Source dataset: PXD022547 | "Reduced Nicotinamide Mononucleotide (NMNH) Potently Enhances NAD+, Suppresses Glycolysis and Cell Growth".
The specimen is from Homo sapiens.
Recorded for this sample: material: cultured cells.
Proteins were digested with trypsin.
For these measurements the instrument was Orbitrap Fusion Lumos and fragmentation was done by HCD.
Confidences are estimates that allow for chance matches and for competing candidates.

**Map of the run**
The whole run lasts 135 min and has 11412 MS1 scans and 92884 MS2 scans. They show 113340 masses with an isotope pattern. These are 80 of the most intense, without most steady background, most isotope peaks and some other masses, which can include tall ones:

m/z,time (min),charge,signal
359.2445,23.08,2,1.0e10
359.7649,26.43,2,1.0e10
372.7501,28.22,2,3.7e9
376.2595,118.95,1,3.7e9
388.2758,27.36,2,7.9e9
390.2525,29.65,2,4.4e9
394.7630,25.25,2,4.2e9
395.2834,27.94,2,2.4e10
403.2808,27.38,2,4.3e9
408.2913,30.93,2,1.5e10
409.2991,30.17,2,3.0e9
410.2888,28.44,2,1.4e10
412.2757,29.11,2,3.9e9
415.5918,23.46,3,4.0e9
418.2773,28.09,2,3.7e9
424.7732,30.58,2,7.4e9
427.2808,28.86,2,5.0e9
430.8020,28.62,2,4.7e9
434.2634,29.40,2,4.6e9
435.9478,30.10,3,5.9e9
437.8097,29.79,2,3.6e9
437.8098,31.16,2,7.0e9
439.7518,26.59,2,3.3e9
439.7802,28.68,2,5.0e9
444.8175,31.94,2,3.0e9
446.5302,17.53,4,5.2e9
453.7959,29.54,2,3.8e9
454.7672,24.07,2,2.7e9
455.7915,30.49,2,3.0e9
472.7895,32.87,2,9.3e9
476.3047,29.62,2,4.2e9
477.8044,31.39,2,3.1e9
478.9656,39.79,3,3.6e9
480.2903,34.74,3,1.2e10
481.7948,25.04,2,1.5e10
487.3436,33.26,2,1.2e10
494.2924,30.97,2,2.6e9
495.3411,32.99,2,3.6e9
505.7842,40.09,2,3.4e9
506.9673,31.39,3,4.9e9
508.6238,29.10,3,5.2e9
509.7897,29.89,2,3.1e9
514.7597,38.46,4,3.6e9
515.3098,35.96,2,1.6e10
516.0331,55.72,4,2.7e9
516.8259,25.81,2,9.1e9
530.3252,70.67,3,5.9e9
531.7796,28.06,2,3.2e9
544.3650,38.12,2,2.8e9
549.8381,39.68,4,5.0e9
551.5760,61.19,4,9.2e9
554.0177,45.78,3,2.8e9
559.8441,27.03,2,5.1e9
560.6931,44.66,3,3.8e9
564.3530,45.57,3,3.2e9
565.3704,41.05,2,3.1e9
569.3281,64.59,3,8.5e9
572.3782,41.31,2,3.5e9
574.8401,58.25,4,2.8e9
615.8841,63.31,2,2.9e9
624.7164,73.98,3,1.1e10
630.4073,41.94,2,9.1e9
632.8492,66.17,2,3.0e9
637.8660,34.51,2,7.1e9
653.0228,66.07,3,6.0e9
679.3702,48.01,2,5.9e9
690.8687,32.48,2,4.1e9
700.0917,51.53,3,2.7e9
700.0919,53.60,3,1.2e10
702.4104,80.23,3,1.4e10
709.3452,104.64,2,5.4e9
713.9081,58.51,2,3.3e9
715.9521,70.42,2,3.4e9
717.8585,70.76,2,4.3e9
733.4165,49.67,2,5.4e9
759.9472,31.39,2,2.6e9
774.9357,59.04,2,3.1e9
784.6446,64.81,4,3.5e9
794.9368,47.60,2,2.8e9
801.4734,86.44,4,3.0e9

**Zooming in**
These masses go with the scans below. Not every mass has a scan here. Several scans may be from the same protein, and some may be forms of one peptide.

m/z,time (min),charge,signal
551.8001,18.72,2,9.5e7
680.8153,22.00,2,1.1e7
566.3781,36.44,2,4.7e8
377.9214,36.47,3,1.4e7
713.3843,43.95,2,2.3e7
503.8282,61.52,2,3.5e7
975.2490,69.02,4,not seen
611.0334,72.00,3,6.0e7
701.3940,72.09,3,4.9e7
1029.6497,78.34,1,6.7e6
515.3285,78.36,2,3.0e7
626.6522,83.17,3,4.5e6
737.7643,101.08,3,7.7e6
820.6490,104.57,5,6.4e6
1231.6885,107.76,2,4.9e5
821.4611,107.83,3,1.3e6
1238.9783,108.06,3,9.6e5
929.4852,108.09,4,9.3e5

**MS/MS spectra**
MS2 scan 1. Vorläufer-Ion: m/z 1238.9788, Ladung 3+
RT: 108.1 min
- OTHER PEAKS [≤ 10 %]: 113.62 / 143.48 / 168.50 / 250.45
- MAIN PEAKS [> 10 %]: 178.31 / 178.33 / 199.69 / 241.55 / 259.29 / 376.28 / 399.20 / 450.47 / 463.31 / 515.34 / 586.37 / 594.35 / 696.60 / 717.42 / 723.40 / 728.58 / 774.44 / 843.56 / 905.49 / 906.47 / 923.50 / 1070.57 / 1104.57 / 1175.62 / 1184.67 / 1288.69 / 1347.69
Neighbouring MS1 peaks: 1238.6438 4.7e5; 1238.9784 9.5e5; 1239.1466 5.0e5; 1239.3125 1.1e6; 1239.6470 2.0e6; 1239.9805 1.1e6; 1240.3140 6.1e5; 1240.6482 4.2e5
Best candidate: [TMT6plex]-TAIAMGMAQALGPDTPFTAIAGSEIFSLEMSK[TMT6plex] (90%)
Marked peaks:
* 376.28 = y1
* 463.31 = y2
* 515.34 = b3
* 586.37 = b4
* 594.35 = y3
* 717.42 = b5
* 723.40 = y4
* 774.44 = b6
* 905.49 = b7
* 906.47 = y6-17
* 923.50 = y6
* 1070.57 = y7
* 1104.57 = b9
* 1175.62 = b10
* 1288.69 = b11

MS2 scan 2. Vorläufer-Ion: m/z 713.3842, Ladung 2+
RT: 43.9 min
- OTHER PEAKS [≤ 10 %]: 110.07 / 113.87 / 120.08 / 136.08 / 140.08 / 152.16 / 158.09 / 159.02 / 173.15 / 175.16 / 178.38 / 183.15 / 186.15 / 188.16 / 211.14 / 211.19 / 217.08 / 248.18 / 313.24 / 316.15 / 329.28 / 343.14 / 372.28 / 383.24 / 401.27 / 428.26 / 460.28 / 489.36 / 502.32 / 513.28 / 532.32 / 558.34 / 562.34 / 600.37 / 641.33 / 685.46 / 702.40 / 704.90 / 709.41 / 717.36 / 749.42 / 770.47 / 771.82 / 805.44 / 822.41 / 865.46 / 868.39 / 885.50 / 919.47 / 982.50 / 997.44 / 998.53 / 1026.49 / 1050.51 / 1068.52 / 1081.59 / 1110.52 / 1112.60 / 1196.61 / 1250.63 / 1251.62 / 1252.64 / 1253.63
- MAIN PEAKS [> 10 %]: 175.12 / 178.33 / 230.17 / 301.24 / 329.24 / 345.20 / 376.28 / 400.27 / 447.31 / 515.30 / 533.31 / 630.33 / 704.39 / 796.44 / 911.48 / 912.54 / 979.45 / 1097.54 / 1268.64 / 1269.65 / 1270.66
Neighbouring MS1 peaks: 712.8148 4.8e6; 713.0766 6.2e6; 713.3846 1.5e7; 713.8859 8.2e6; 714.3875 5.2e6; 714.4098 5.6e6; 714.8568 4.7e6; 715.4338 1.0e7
Best candidate: [TMT6plex]-VADN[Deamidated]SFDAK[TMT6plex] (99%)
Marked peaks:
* 120.08 = imm(F)
* 230.17 = tag ion
* 301.24 = a1
* 329.24 = b1
* 372.28 = a2
* 376.28 = y1
* 400.27 = b2
* 447.31 = y2
* 515.30 = b3
* 562.34 = y3
* 630.33 = b4
* 704.39 = prec-18^2+
* 709.41 = y4
* 717.36 = b5
* 796.44 = y5
* 979.45 = b7
* 1026.49 = y7
* 1097.54 = y8

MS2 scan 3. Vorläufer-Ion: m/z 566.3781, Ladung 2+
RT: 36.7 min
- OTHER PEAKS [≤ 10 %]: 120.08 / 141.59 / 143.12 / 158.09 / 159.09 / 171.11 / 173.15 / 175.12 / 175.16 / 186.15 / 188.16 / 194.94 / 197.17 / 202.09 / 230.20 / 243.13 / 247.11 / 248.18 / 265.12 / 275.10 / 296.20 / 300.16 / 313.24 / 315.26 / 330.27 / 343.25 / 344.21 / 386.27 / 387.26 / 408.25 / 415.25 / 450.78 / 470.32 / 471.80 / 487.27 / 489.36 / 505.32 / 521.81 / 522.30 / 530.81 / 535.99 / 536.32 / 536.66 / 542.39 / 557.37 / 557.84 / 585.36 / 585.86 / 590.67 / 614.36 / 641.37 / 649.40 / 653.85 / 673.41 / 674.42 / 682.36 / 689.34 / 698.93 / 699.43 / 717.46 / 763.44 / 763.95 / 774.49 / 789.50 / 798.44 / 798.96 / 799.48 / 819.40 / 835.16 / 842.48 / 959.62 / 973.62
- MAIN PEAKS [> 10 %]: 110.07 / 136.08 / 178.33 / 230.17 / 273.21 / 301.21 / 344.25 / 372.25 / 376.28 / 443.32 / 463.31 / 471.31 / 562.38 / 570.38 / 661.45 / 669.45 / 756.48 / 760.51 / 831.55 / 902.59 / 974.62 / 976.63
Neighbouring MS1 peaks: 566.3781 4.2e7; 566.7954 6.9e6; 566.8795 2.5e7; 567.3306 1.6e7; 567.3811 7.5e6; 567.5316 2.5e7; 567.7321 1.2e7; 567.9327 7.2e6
Best candidate: [TMT6plex]-AAVVVSK[TMT6plex] (99%)
Marked peaks:
* 143.12 = AV-28 internal
* 171.11 = AV internal
* 230.17 = tag ion
* 273.21 = a1
* 301.21 = b1
* 344.25 = a2
* 372.25 = b2
* 376.28 = y1
* 443.32 = a3
* 463.31 = y2
* 471.31 = b3
* 542.39 = a4
* 557.37 = prec-18^2+
* 562.38 = y3
* 570.38 = b4
* 661.45 = y4
* 669.45 = b5
* 756.48 = b6
* 760.51 = y5
* 831.55 = y6

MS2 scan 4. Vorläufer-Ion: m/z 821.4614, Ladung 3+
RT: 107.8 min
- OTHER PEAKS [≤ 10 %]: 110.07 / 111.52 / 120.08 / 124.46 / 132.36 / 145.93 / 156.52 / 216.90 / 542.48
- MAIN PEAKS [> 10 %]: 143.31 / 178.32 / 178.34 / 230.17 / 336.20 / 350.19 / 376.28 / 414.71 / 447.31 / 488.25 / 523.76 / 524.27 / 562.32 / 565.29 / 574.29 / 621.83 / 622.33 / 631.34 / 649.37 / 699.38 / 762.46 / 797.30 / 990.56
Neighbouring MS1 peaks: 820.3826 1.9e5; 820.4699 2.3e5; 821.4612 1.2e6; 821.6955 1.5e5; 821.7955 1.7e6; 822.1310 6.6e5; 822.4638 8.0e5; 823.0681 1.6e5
Best candidate: [TMT6plex]-FNAHEFATLVIDILSDAK[TMT6plex] (99%)
Marked peaks:
* 110.07 = imm(H)
* 120.08 = imm(F)
* 230.17 = tag ion
* 350.19 = b4^2+
* 376.28 = y1
* 414.71 = b5^2+
* 447.31 = y2
* 488.25 = b6^2+
* 523.76 = b7^2+
* 524.27 = b7^2+ isotope
* 562.32 = b3
* 565.29 = b8-18^2+
* 574.29 = b8^2+
* 621.83 = b9-18^2+
* 622.33 = b9-17^2+
* 649.37 = y4
* 699.38 = b4
* 762.46 = y5
* 990.56 = y7

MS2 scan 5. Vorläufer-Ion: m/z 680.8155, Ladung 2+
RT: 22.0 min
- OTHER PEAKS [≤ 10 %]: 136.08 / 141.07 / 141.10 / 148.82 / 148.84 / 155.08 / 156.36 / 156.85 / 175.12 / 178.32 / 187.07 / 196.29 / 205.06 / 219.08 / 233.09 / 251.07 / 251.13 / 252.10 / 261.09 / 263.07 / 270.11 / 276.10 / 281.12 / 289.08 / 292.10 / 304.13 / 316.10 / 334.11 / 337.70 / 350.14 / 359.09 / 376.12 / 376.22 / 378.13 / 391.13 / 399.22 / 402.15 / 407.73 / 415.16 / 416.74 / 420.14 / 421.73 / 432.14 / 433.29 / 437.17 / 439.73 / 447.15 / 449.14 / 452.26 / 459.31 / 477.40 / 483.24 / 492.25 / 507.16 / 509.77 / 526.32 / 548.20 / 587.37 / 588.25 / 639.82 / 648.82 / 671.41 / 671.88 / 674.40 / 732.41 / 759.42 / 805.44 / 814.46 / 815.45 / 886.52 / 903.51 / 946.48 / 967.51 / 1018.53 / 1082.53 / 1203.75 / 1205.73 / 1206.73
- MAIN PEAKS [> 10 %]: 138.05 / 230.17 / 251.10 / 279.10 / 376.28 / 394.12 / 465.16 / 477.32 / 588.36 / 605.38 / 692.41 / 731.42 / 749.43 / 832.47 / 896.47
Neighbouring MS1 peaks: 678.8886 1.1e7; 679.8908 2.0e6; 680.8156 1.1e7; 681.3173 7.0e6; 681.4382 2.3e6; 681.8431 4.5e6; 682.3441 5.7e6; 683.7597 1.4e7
Best candidate: DYDAM[Oxidation]GSQTK[TMT6plex] (99%)
Marked peaks:
* 136.08 = imm(Y)
* 187.07 = DA internal
* 205.06 = M[Oxidation]G internal
* 219.08 = AM[Oxidation] internal
* 230.17 = tag ion
* 251.10 = a2
* 261.09 = b2-18
* 276.10 = AM[Oxidation]G internal
* 279.10 = b2
* 292.10 = M[Oxidation]GS internal
* 334.11 = DAM[Oxidation] internal
* 350.14 = YDA internal
* 376.12 = b3-18
* 376.28 = y1
* 391.13 = DAM[Oxidation]G internal
* 394.12 = b3
* 437.17 = a4
* 439.73 = y6-18^2+
* 447.15 = b4-18
* 459.31 = y2-18
* 465.16 = b4
* 477.32 = y2
* 548.20 = b5-64
* 587.37 = y3-18
* 588.36 = y3-17
* 605.38 = y3
* 648.82 = prec-64^2+
* 674.40 = y4-18
* 692.41 = y4
* 731.42 = y5-18
* 732.41 = y5-17
* 749.43 = y5
* 832.47 = y6-64
* 896.47 = y6
* 903.51 = y7-64
* 967.51 = y7
* 1018.53 = y8-64
* 1082.53 = y8

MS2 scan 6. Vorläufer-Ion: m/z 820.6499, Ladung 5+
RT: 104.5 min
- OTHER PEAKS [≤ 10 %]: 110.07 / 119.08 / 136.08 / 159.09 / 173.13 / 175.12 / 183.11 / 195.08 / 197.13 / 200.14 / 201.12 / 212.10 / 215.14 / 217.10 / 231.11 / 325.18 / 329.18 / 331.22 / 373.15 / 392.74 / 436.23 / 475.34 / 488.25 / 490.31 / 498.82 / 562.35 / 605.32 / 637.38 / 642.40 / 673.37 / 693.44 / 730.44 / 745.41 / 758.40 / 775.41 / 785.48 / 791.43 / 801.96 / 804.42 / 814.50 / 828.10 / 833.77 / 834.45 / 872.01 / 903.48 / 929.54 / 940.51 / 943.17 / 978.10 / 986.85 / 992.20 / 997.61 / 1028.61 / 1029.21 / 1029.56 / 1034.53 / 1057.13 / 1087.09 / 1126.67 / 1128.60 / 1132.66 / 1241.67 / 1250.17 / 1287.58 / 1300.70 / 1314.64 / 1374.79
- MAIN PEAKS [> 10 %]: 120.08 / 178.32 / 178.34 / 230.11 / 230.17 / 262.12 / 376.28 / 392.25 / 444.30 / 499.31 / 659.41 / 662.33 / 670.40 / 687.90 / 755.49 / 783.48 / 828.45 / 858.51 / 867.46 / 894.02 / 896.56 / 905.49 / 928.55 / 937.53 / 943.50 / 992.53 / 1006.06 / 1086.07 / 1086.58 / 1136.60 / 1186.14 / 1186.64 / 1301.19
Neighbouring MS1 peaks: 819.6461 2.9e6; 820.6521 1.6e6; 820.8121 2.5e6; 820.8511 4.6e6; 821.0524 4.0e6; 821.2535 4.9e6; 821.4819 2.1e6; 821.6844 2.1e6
Best candidate: [TMT6plex]-TLPELITQFNLTQVTC[Carbamidomethyl]HSALLDLEK[TMT6plex]LPEFNR (99%)
Marked peaks:
* 110.07 = imm(H)
* 120.08 = imm(F)
* 173.13 = VT-28 internal
* 175.12 = y1
* 183.11 = VT-18 internal
* 197.13 = IT-18 internal
* 201.12 = VT internal
* 212.10 = TQ-18 internal
* 215.14 = IT internal
* 230.11 = TQ internal
* 230.17 = tag ion
* 262.12 = FN internal
* 329.18 = NLT internal
* 331.22 = b1
* 436.23 = y3
* 444.30 = b2
* 642.40 = a4
* 662.33 = y5
* 670.40 = b4
* 687.90 = y9^2+
* 745.41 = y10^2+
* 755.49 = a5
* 775.41 = y6
* 783.48 = b5
* 801.96 = y11^2+
* 833.77 = y19^3+
* 858.51 = y12^2+
* 867.46 = y20^3+
* 894.02 = y13^2+
* 896.56 = b6
* 937.53 = y14^2+
* 943.17 = y22^3+
* 943.50 = y22^3+ isotope
* 992.20 = y23^3+
* 997.61 = b7
* 1006.06 = y15^2+
* 1086.07 = y16^2+
* 1086.58 = y16^2+ isotope
* 1132.66 = y7
* 1136.60 = y17^2+
* 1186.14 = y18^2+
* 1186.64 = y18^2+ isotope
* 1241.67 = y19-17^2+
* 1250.17 = y19^2+
* 1300.70 = y20^2+
* 1374.79 = y9

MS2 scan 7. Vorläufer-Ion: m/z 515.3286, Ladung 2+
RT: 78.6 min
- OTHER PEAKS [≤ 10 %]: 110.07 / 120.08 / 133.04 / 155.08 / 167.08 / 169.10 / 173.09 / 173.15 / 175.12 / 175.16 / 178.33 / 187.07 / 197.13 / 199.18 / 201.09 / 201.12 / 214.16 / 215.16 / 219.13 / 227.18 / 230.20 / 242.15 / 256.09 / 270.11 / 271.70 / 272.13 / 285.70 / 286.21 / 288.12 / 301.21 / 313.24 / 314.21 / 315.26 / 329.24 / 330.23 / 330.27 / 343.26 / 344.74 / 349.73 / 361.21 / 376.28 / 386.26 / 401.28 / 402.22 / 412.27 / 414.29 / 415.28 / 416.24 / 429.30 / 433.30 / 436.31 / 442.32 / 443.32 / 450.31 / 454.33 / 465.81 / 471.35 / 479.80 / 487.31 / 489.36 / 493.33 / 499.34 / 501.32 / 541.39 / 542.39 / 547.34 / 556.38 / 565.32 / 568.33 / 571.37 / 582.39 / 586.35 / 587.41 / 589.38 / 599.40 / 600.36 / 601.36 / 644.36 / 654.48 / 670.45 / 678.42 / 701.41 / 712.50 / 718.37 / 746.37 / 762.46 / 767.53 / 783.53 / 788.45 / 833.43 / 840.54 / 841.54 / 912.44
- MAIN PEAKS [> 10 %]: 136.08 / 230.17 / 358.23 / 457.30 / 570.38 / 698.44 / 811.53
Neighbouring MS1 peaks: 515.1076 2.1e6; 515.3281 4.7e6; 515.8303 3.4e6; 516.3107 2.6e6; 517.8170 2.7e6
Best candidate: [TMT6plex]-QVLQLLS (85%)
Marked peaks:
* 199.18 = LL-28 internal
* 201.12 = y2-18
* 214.16 = LQ-28 internal
* 219.13 = y2
* 227.18 = LL internal
* 230.17 = tag ion
* 242.15 = LQ internal
* 314.21 = y3-18
* 330.23 = a1
* 358.23 = b1
* 429.30 = a2
* 457.30 = b2
* 542.39 = a3
* 570.38 = b3
* 670.45 = a4
* 698.44 = b4
* 783.53 = a5
* 811.53 = b5

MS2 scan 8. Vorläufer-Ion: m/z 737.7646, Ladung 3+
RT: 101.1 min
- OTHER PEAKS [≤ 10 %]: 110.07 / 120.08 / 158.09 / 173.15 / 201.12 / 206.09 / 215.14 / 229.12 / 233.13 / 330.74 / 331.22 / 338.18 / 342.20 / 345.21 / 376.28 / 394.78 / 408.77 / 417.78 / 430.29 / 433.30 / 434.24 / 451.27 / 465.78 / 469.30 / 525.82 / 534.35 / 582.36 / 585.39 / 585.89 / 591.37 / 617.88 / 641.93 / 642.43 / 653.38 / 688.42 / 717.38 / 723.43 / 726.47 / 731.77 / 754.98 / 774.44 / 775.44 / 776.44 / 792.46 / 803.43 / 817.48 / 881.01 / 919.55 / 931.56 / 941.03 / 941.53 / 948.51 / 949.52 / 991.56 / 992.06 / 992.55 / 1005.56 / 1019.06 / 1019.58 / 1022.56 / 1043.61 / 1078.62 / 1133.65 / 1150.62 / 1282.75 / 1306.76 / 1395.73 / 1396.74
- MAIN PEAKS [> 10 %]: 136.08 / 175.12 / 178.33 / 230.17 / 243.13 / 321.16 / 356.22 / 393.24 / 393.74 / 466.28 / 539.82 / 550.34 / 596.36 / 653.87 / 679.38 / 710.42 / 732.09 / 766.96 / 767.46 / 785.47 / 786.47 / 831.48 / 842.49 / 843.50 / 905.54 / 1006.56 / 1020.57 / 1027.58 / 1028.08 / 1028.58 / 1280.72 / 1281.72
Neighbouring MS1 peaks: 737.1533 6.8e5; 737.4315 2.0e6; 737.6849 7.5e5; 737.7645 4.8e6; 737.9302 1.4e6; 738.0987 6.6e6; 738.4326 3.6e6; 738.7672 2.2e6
Best candidate: [TMT6plex]-TK[TMT6plex]QDFIDLIEVIYR (99%)
Marked peaks:
* 120.08 = imm(F)
* 136.08 = imm(Y)
* 158.09 = y1-17
* 175.12 = y1
* 201.12 = ID-28 internal
* 215.14 = IE-28 internal
* 229.12 = ID internal
* 230.17 = tag ion
* 243.13 = IE internal
* 321.16 = y2-17
* 331.22 = b1
* 338.18 = y2
* 342.20 = IDL internal
* 356.22 = LIE internal
* 408.77 = b3^2+
* 434.24 = y3-17
* 451.27 = y3
* 466.28 = b4^2+
* 539.82 = b5^2+
* 550.34 = y4
* 596.36 = b6^2+
* 653.87 = b7^2+
* 679.38 = y5
* 710.42 = b8^2+
* 731.77 = prec-18^3+
* 732.09 = prec-17^3+
* 766.96 = b9^2+
* 767.46 = b9^2+ isotope
* 775.44 = y6-17
* 792.46 = y6
* 831.48 = b10^2+
* 881.01 = b11^2+
* 905.54 = y7
* 931.56 = b4
* 941.03 = y13^2+
* 941.53 = y13^2+ isotope
* 1020.57 = y8
* 1078.62 = b5
* 1133.65 = y9
* 1280.72 = y10
* 1281.72 = y10 isotope

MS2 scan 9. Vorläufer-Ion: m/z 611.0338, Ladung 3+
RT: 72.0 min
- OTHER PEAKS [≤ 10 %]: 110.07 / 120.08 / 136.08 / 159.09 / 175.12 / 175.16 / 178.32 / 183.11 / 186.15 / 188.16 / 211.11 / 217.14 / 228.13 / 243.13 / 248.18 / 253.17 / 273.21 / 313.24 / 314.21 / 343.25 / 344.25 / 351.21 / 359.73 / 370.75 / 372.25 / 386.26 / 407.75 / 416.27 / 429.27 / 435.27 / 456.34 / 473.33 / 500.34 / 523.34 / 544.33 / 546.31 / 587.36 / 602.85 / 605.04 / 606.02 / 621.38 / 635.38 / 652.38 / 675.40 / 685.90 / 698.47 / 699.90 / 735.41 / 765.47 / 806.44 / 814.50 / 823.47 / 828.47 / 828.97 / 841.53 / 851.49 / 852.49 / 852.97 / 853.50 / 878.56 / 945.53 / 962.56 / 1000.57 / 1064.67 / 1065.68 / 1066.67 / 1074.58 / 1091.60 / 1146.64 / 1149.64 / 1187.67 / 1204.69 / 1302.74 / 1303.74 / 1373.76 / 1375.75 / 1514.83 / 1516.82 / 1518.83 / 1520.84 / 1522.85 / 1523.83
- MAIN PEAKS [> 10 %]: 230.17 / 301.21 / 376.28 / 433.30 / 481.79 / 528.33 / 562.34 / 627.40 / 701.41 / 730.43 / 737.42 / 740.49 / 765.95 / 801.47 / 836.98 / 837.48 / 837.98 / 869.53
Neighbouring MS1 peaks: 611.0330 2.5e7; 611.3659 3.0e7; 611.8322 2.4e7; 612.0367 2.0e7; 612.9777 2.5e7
Best candidate: [TMT6plex]-AAGVVLEMIREGK[TMT6plex] (99%)
Marked peaks:
* 228.13 = AGV internal
* 230.17 = tag ion
* 243.13 = LE internal
* 273.21 = a1
* 301.21 = b1
* 344.25 = a2
* 351.21 = y4-17^2+
* 359.73 = y4^2+
* 372.25 = b2
* 376.28 = y1
* 407.75 = y5-17^2+
* 416.27 = y5^2+
* 429.27 = b3
* 433.30 = y2
* 481.79 = y6^2+
* 500.34 = a4
* 528.33 = b4
* 544.33 = y3-18
* 546.31 = y7^2+
* 562.34 = y3
* 602.85 = y8^2+
* 627.40 = b5
* 635.38 = b10^2+
* 652.38 = y9^2+
* 699.90 = b11^2+
* 701.41 = y4-17
* 730.43 = y11^2+
* 740.49 = b6
* 765.95 = y12^2+
* 814.50 = y5-17
* 841.53 = a7
* 869.53 = b7
* 945.53 = y6-17
* 962.56 = y6
* 1000.57 = b8
* 1074.58 = y7-17
* 1091.60 = y7
* 1187.67 = y8-17
* 1204.69 = y8

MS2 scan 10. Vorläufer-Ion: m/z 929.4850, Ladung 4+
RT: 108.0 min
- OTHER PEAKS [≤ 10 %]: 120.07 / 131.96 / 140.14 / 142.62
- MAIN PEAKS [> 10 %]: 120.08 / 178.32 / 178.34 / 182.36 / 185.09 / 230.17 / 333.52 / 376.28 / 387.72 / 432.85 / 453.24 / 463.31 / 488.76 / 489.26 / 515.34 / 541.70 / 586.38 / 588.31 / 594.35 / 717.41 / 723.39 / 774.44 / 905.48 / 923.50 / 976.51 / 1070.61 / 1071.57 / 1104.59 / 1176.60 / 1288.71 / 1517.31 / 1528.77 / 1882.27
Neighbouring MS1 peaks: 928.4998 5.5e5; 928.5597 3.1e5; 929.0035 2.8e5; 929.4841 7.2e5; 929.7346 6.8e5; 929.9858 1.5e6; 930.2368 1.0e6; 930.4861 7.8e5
The same neutral mass as scan 1, in a different charge state and at about the same time. Shared peaks include that scan's b7, b9, b11, y1, y2, y3, y4 and y6.
Best candidate: [TMT6plex]-TAIAMGMAQALGPDTPFTAIAGSEIFSLEMSK[TMT6plex] (90%)
Marked peaks:
* 120.08 = imm(F)
* 230.17 = tag ion
* 376.28 = y1
* 463.31 = y2
* 515.34 = b3
* 586.38 = b4
* 594.35 = y3
* 717.41 = b5
* 723.39 = y4
* 774.44 = b6
* 905.48 = b7
* 923.50 = y6
* 976.51 = b8
* 1104.59 = b9
* 1176.60 = y20-18^2+
* 1288.71 = b11

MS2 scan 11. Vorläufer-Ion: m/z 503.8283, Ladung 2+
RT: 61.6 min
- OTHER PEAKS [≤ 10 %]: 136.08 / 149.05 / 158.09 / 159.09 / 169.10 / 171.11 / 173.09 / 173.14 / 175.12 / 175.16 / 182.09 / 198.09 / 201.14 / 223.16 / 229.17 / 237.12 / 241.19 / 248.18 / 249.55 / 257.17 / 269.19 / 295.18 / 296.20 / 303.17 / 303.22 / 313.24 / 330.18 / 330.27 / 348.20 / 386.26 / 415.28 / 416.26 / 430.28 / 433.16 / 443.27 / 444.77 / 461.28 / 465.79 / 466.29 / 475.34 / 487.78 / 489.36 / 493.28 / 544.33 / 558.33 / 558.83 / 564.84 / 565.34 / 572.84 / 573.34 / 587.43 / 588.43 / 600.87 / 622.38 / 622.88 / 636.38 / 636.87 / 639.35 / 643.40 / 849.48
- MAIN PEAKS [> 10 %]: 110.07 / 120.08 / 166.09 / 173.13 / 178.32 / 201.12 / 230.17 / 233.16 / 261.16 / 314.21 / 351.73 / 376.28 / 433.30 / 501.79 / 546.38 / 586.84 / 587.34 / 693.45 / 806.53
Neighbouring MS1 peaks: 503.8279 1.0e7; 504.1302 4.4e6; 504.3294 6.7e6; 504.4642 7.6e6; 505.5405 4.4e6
Best candidate: SILFLGK[TMT6plex] (85%) / SLLFLGK[TMT6plex] (5%)
Mass alone cannot separate the I and L versions.
Marked peaks (first sequence):
* 120.08 = imm(F)
* 171.11 = LG internal
* 173.13 = a2
* 201.12 = b2
* 230.17 = tag ion
* 233.16 = LF-28 internal
* 261.16 = LF internal
* 296.20 = b3-18
* 314.21 = b3
* 376.28 = y1
* 433.30 = y2
* 443.27 = b4-18
* 461.28 = b4
* 546.38 = y3
* 693.45 = y4
* 806.53 = y5

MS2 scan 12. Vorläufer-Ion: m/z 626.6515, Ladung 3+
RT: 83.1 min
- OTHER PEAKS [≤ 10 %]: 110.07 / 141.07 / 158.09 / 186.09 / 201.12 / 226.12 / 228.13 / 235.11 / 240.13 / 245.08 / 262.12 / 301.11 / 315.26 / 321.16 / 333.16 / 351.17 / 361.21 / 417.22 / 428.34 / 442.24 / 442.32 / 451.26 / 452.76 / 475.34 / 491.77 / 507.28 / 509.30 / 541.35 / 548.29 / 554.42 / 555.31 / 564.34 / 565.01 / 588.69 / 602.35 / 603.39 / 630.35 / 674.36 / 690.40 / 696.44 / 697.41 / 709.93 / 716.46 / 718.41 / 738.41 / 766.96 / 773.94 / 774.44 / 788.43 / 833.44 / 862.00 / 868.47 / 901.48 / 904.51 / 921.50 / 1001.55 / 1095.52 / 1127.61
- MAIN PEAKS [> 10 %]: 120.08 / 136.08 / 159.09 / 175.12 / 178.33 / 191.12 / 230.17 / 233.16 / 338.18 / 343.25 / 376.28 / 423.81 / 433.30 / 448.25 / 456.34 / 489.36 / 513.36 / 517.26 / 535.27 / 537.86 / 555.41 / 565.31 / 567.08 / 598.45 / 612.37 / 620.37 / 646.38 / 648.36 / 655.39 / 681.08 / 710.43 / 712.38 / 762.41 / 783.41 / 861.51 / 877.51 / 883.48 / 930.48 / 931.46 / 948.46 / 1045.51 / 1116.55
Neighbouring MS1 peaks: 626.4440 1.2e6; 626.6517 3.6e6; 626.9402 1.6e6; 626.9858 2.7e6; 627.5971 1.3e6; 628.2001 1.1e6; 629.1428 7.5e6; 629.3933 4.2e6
Best candidate: [TMT6plex]-MSSINADFAFNLYR (99%)
Marked peaks:
* 120.08 = imm(F)
* 136.08 = imm(Y)
* 158.09 = y1-17
* 175.12 = y1
* 186.09 = NA internal
* 201.12 = SI internal
* 228.13 = IN internal
* 230.17 = tag ion
* 262.12 = FN internal
* 301.11 = NAD internal
* 321.16 = y2-17
* 333.16 = AFN internal
* 338.18 = y2
* 361.21 = b1
* 448.25 = b2
* 451.26 = y3
* 507.28 = a3
* 517.26 = b3-18
* 535.27 = b3
* 548.29 = y4-17
* 565.31 = y4
* 620.37 = a4
* 630.35 = b4-18
* 648.36 = b4
* 712.38 = y5
* 762.41 = b5
* 783.41 = y6
* 833.44 = b6
* 930.48 = y7
* 948.46 = b7
* 1045.51 = y8
* 1095.52 = b8
* 1116.55 = y9

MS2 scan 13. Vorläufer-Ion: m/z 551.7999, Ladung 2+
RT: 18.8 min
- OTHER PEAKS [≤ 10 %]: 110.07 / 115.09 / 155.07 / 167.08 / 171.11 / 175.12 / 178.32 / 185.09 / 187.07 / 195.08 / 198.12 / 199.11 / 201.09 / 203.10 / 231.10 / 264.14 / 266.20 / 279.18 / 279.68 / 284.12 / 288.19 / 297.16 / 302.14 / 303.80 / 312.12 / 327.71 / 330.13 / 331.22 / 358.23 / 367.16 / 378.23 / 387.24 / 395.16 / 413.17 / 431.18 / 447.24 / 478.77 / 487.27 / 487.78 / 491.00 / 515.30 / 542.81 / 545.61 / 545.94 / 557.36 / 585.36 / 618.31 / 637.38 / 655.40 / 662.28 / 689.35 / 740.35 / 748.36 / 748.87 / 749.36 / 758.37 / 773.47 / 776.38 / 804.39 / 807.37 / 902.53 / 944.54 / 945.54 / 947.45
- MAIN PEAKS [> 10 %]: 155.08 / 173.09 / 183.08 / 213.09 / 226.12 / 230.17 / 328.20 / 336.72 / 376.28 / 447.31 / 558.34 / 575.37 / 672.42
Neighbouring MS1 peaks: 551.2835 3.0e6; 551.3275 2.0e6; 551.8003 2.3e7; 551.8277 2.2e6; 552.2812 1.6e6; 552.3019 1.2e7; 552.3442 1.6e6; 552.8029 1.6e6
Best candidate: EAETPQAK[TMT6plex] (99%)
Marked peaks:
* 171.11 = TP-28 internal
* 173.09 = a2
* 183.08 = b2-18
* 198.12 = PQ-28 internal
* 199.11 = TP internal
* 201.09 = b2
* 203.10 = ET-28 internal
* 213.09 = ET-18 internal
* 226.12 = PQ internal
* 230.17 = tag ion
* 231.10 = ET internal
* 297.16 = PQA internal
* 302.14 = a3
* 312.12 = b3-18
* 328.20 = y4-17^2+
* 330.13 = b3
* 336.72 = y4^2+
* 376.28 = y1
* 378.23 = y5-18^2+
* 387.24 = y5^2+
* 413.17 = b4-18
* 431.18 = b4
* 447.31 = y2
* 487.27 = y7^2+
* 557.36 = y3-18
* 558.34 = y3-17
* 575.37 = y3
* 655.40 = y4-17
* 672.42 = y4
* 773.47 = y5

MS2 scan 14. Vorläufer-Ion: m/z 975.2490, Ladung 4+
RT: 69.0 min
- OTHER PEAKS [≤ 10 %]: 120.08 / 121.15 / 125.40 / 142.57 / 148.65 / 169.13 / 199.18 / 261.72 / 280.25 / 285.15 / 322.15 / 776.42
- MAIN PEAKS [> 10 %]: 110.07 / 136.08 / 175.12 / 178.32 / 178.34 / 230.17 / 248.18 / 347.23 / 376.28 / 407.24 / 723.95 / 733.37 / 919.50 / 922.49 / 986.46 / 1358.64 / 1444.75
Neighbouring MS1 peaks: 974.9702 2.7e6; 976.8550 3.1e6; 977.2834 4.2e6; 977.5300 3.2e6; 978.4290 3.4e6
Best candidate: none found

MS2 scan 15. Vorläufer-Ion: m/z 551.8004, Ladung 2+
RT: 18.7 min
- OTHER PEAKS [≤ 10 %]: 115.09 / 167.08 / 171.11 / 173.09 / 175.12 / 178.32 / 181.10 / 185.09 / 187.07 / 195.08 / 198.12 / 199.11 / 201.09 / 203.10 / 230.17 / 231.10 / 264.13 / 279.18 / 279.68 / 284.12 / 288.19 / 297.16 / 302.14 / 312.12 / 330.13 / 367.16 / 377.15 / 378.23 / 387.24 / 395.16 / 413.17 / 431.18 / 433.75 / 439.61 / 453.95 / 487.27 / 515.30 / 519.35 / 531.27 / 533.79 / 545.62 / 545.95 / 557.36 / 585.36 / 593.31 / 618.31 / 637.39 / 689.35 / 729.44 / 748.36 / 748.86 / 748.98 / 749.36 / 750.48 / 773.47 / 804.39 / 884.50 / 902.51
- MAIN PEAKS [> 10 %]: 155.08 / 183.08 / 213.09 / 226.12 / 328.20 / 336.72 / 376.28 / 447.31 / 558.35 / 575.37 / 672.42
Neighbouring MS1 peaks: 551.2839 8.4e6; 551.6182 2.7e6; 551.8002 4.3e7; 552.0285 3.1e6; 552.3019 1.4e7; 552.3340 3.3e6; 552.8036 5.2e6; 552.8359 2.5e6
The same precursor as scan 13 and at about the same time. The peaks in common include scan 13's b4, y1, y2, y3, y4, y4^2+, y5 and y5^2+.
Best candidate: EAETPQAK[TMT6plex] (99%)
Marked peaks:
* 171.11 = TP-28 internal
* 173.09 = a2
* 181.10 = TP-18 internal
* 183.08 = b2-18
* 198.12 = PQ-28 internal
* 199.11 = TP internal
* 201.09 = b2
* 203.10 = ET-28 internal
* 213.09 = ET-18 internal
* 226.12 = PQ internal
* 230.17 = tag ion
* 231.10 = ET internal
* 297.16 = PQA internal
* 302.14 = a3
* 312.12 = b3-18
* 328.20 = y4-17^2+
* 330.13 = b3
* 336.72 = y4^2+
* 376.28 = y1
* 378.23 = y5-18^2+
* 387.24 = y5^2+
* 413.17 = b4-18
* 431.18 = b4
* 447.31 = y2
* 557.36 = y3-18
* 558.35 = y3-17
* 575.37 = y3
* 672.42 = y4
* 773.47 = y5
* 884.50 = y6-18
* 902.51 = y6

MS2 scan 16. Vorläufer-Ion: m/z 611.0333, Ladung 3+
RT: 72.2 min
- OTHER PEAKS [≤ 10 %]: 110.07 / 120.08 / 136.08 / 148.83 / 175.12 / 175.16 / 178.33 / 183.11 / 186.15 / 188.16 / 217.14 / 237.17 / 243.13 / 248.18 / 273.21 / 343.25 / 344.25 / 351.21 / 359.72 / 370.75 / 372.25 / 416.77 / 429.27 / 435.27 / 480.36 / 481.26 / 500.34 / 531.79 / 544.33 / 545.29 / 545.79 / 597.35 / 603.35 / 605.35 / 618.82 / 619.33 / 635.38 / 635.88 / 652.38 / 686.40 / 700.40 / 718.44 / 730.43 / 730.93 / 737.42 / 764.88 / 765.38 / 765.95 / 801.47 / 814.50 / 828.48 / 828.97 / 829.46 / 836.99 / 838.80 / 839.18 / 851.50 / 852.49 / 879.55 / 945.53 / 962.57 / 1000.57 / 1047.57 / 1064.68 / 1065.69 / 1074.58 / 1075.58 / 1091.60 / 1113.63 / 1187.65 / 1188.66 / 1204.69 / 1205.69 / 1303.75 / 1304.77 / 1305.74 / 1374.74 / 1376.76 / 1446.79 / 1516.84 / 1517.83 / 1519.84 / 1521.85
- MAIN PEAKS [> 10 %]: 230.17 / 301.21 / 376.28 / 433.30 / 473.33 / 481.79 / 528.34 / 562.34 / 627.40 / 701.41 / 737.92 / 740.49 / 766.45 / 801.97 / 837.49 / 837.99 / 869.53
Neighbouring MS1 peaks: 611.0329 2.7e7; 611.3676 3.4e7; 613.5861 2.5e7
The same precursor as scan 9 and at about the same time. Shared peaks include that scan's y4^2+, y6, y6^2+, y7, y8, y9^2+, y11^2+ and y12^2+.
Best candidate: [TMT6plex]-AAGVVLEMIREGK[TMT6plex] (99%)
Marked peaks:
* 230.17 = tag ion
* 273.21 = a1
* 301.21 = b1
* 344.25 = a2
* 351.21 = y4-17^2+
* 359.72 = y4^2+
* 372.25 = b2
* 376.28 = y1
* 429.27 = b3
* 433.30 = y2
* 481.79 = y6^2+
* 500.34 = a4
* 528.34 = b4
* 544.33 = y3-18
* 562.34 = y3
* 605.35 = prec-17^3+
* 627.40 = b5
* 635.38 = b10^2+
* 635.88 = b10^2+ isotope
* 652.38 = y9^2+
* 701.41 = y4-17
* 718.44 = y4
* 730.43 = y11^2+
* 730.93 = y11^2+ isotope
* 740.49 = b6
* 765.95 = y12^2+
* 814.50 = y5-17
* 869.53 = b7
* 945.53 = y6-17
* 962.57 = y6
* 1000.57 = b8
* 1074.58 = y7-17
* 1091.60 = y7
* 1187.65 = y8-17
* 1188.66 = y8-17 isotope
* 1204.69 = y8
* 1205.69 = y8 isotope
* 1303.75 = y9

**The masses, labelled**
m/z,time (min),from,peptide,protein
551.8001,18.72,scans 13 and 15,EAETPQAK[TMT6plex],NOLC1
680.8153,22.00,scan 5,DYDAM[Oxidation]GSQTK[TMT6plex],RUVBL2
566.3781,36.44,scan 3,[TMT6plex]-AAVVVSK[TMT6plex],NOLC1
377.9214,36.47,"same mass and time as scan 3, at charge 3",[TMT6plex]-AAVVVSK[TMT6plex],NOLC1
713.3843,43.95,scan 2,[TMT6plex]-VADN[Deamidated]SFDAK[TMT6plex],NOLC1
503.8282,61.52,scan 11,SILFLGK[TMT6plex],SERPINA7 (or a close relative)
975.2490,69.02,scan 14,unassigned,-
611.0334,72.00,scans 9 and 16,[TMT6plex]-AAGVVLEMIREGK[TMT6plex],RUVBL2
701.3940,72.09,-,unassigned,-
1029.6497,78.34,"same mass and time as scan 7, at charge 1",[TMT6plex]-QVLQLLS,CHLSN (or a close relative)
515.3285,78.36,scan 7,[TMT6plex]-QVLQLLS,CHLSN (or a close relative)
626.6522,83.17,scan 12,[TMT6plex]-MSSINADFAFNLYR,SERPINA7
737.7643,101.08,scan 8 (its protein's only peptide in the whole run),[TMT6plex]-TK[TMT6plex]QDFIDLIEVIYR,TXNL4B (rests on one peptide)
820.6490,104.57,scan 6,[TMT6plex]-TLPELITQFNLTQVTC[Carbamidomethyl]HSALLDLEK[TMT6plex]LPEFNR,EARS2
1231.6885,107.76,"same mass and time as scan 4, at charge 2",[TMT6plex]-FNAHEFATLVIDILSDAK[TMT6plex],GIT2
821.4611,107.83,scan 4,[TMT6plex]-FNAHEFATLVIDILSDAK[TMT6plex],GIT2
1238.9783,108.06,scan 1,[TMT6plex]-TAIAMGMAQALGPDTPFTAIAGSEIFSLEMSK[TMT6plex],RUVBL2
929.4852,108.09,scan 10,[TMT6plex]-TAIAMGMAQALGPDTPFTAIAGSEIFSLEMSK[TMT6plex],RUVBL2

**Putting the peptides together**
- Scans 1, 5, 9, 10 and 16: 3 peptides of RuvB-like 2 (RUVBL2, Q9Y230). These scans cover residues 55-67, 84-115 and 214-223 of its 463 residues.
- Scans 2, 3, 13 and 15: 3 peptides of Nucleolar and coiled-body phosphoprotein 1 (NOLC1, Q14978). These scans cover residues 573-579, 594-601 and 639-647 of its 699 residues.
- Scans 11 and 12: 2 peptides of Thyroxine-binding globulin (SERPINA7, P05543). These scans cover residues 42-55 and 402-408 of its 415 residues. 1 of the peptides could also come from a close relative.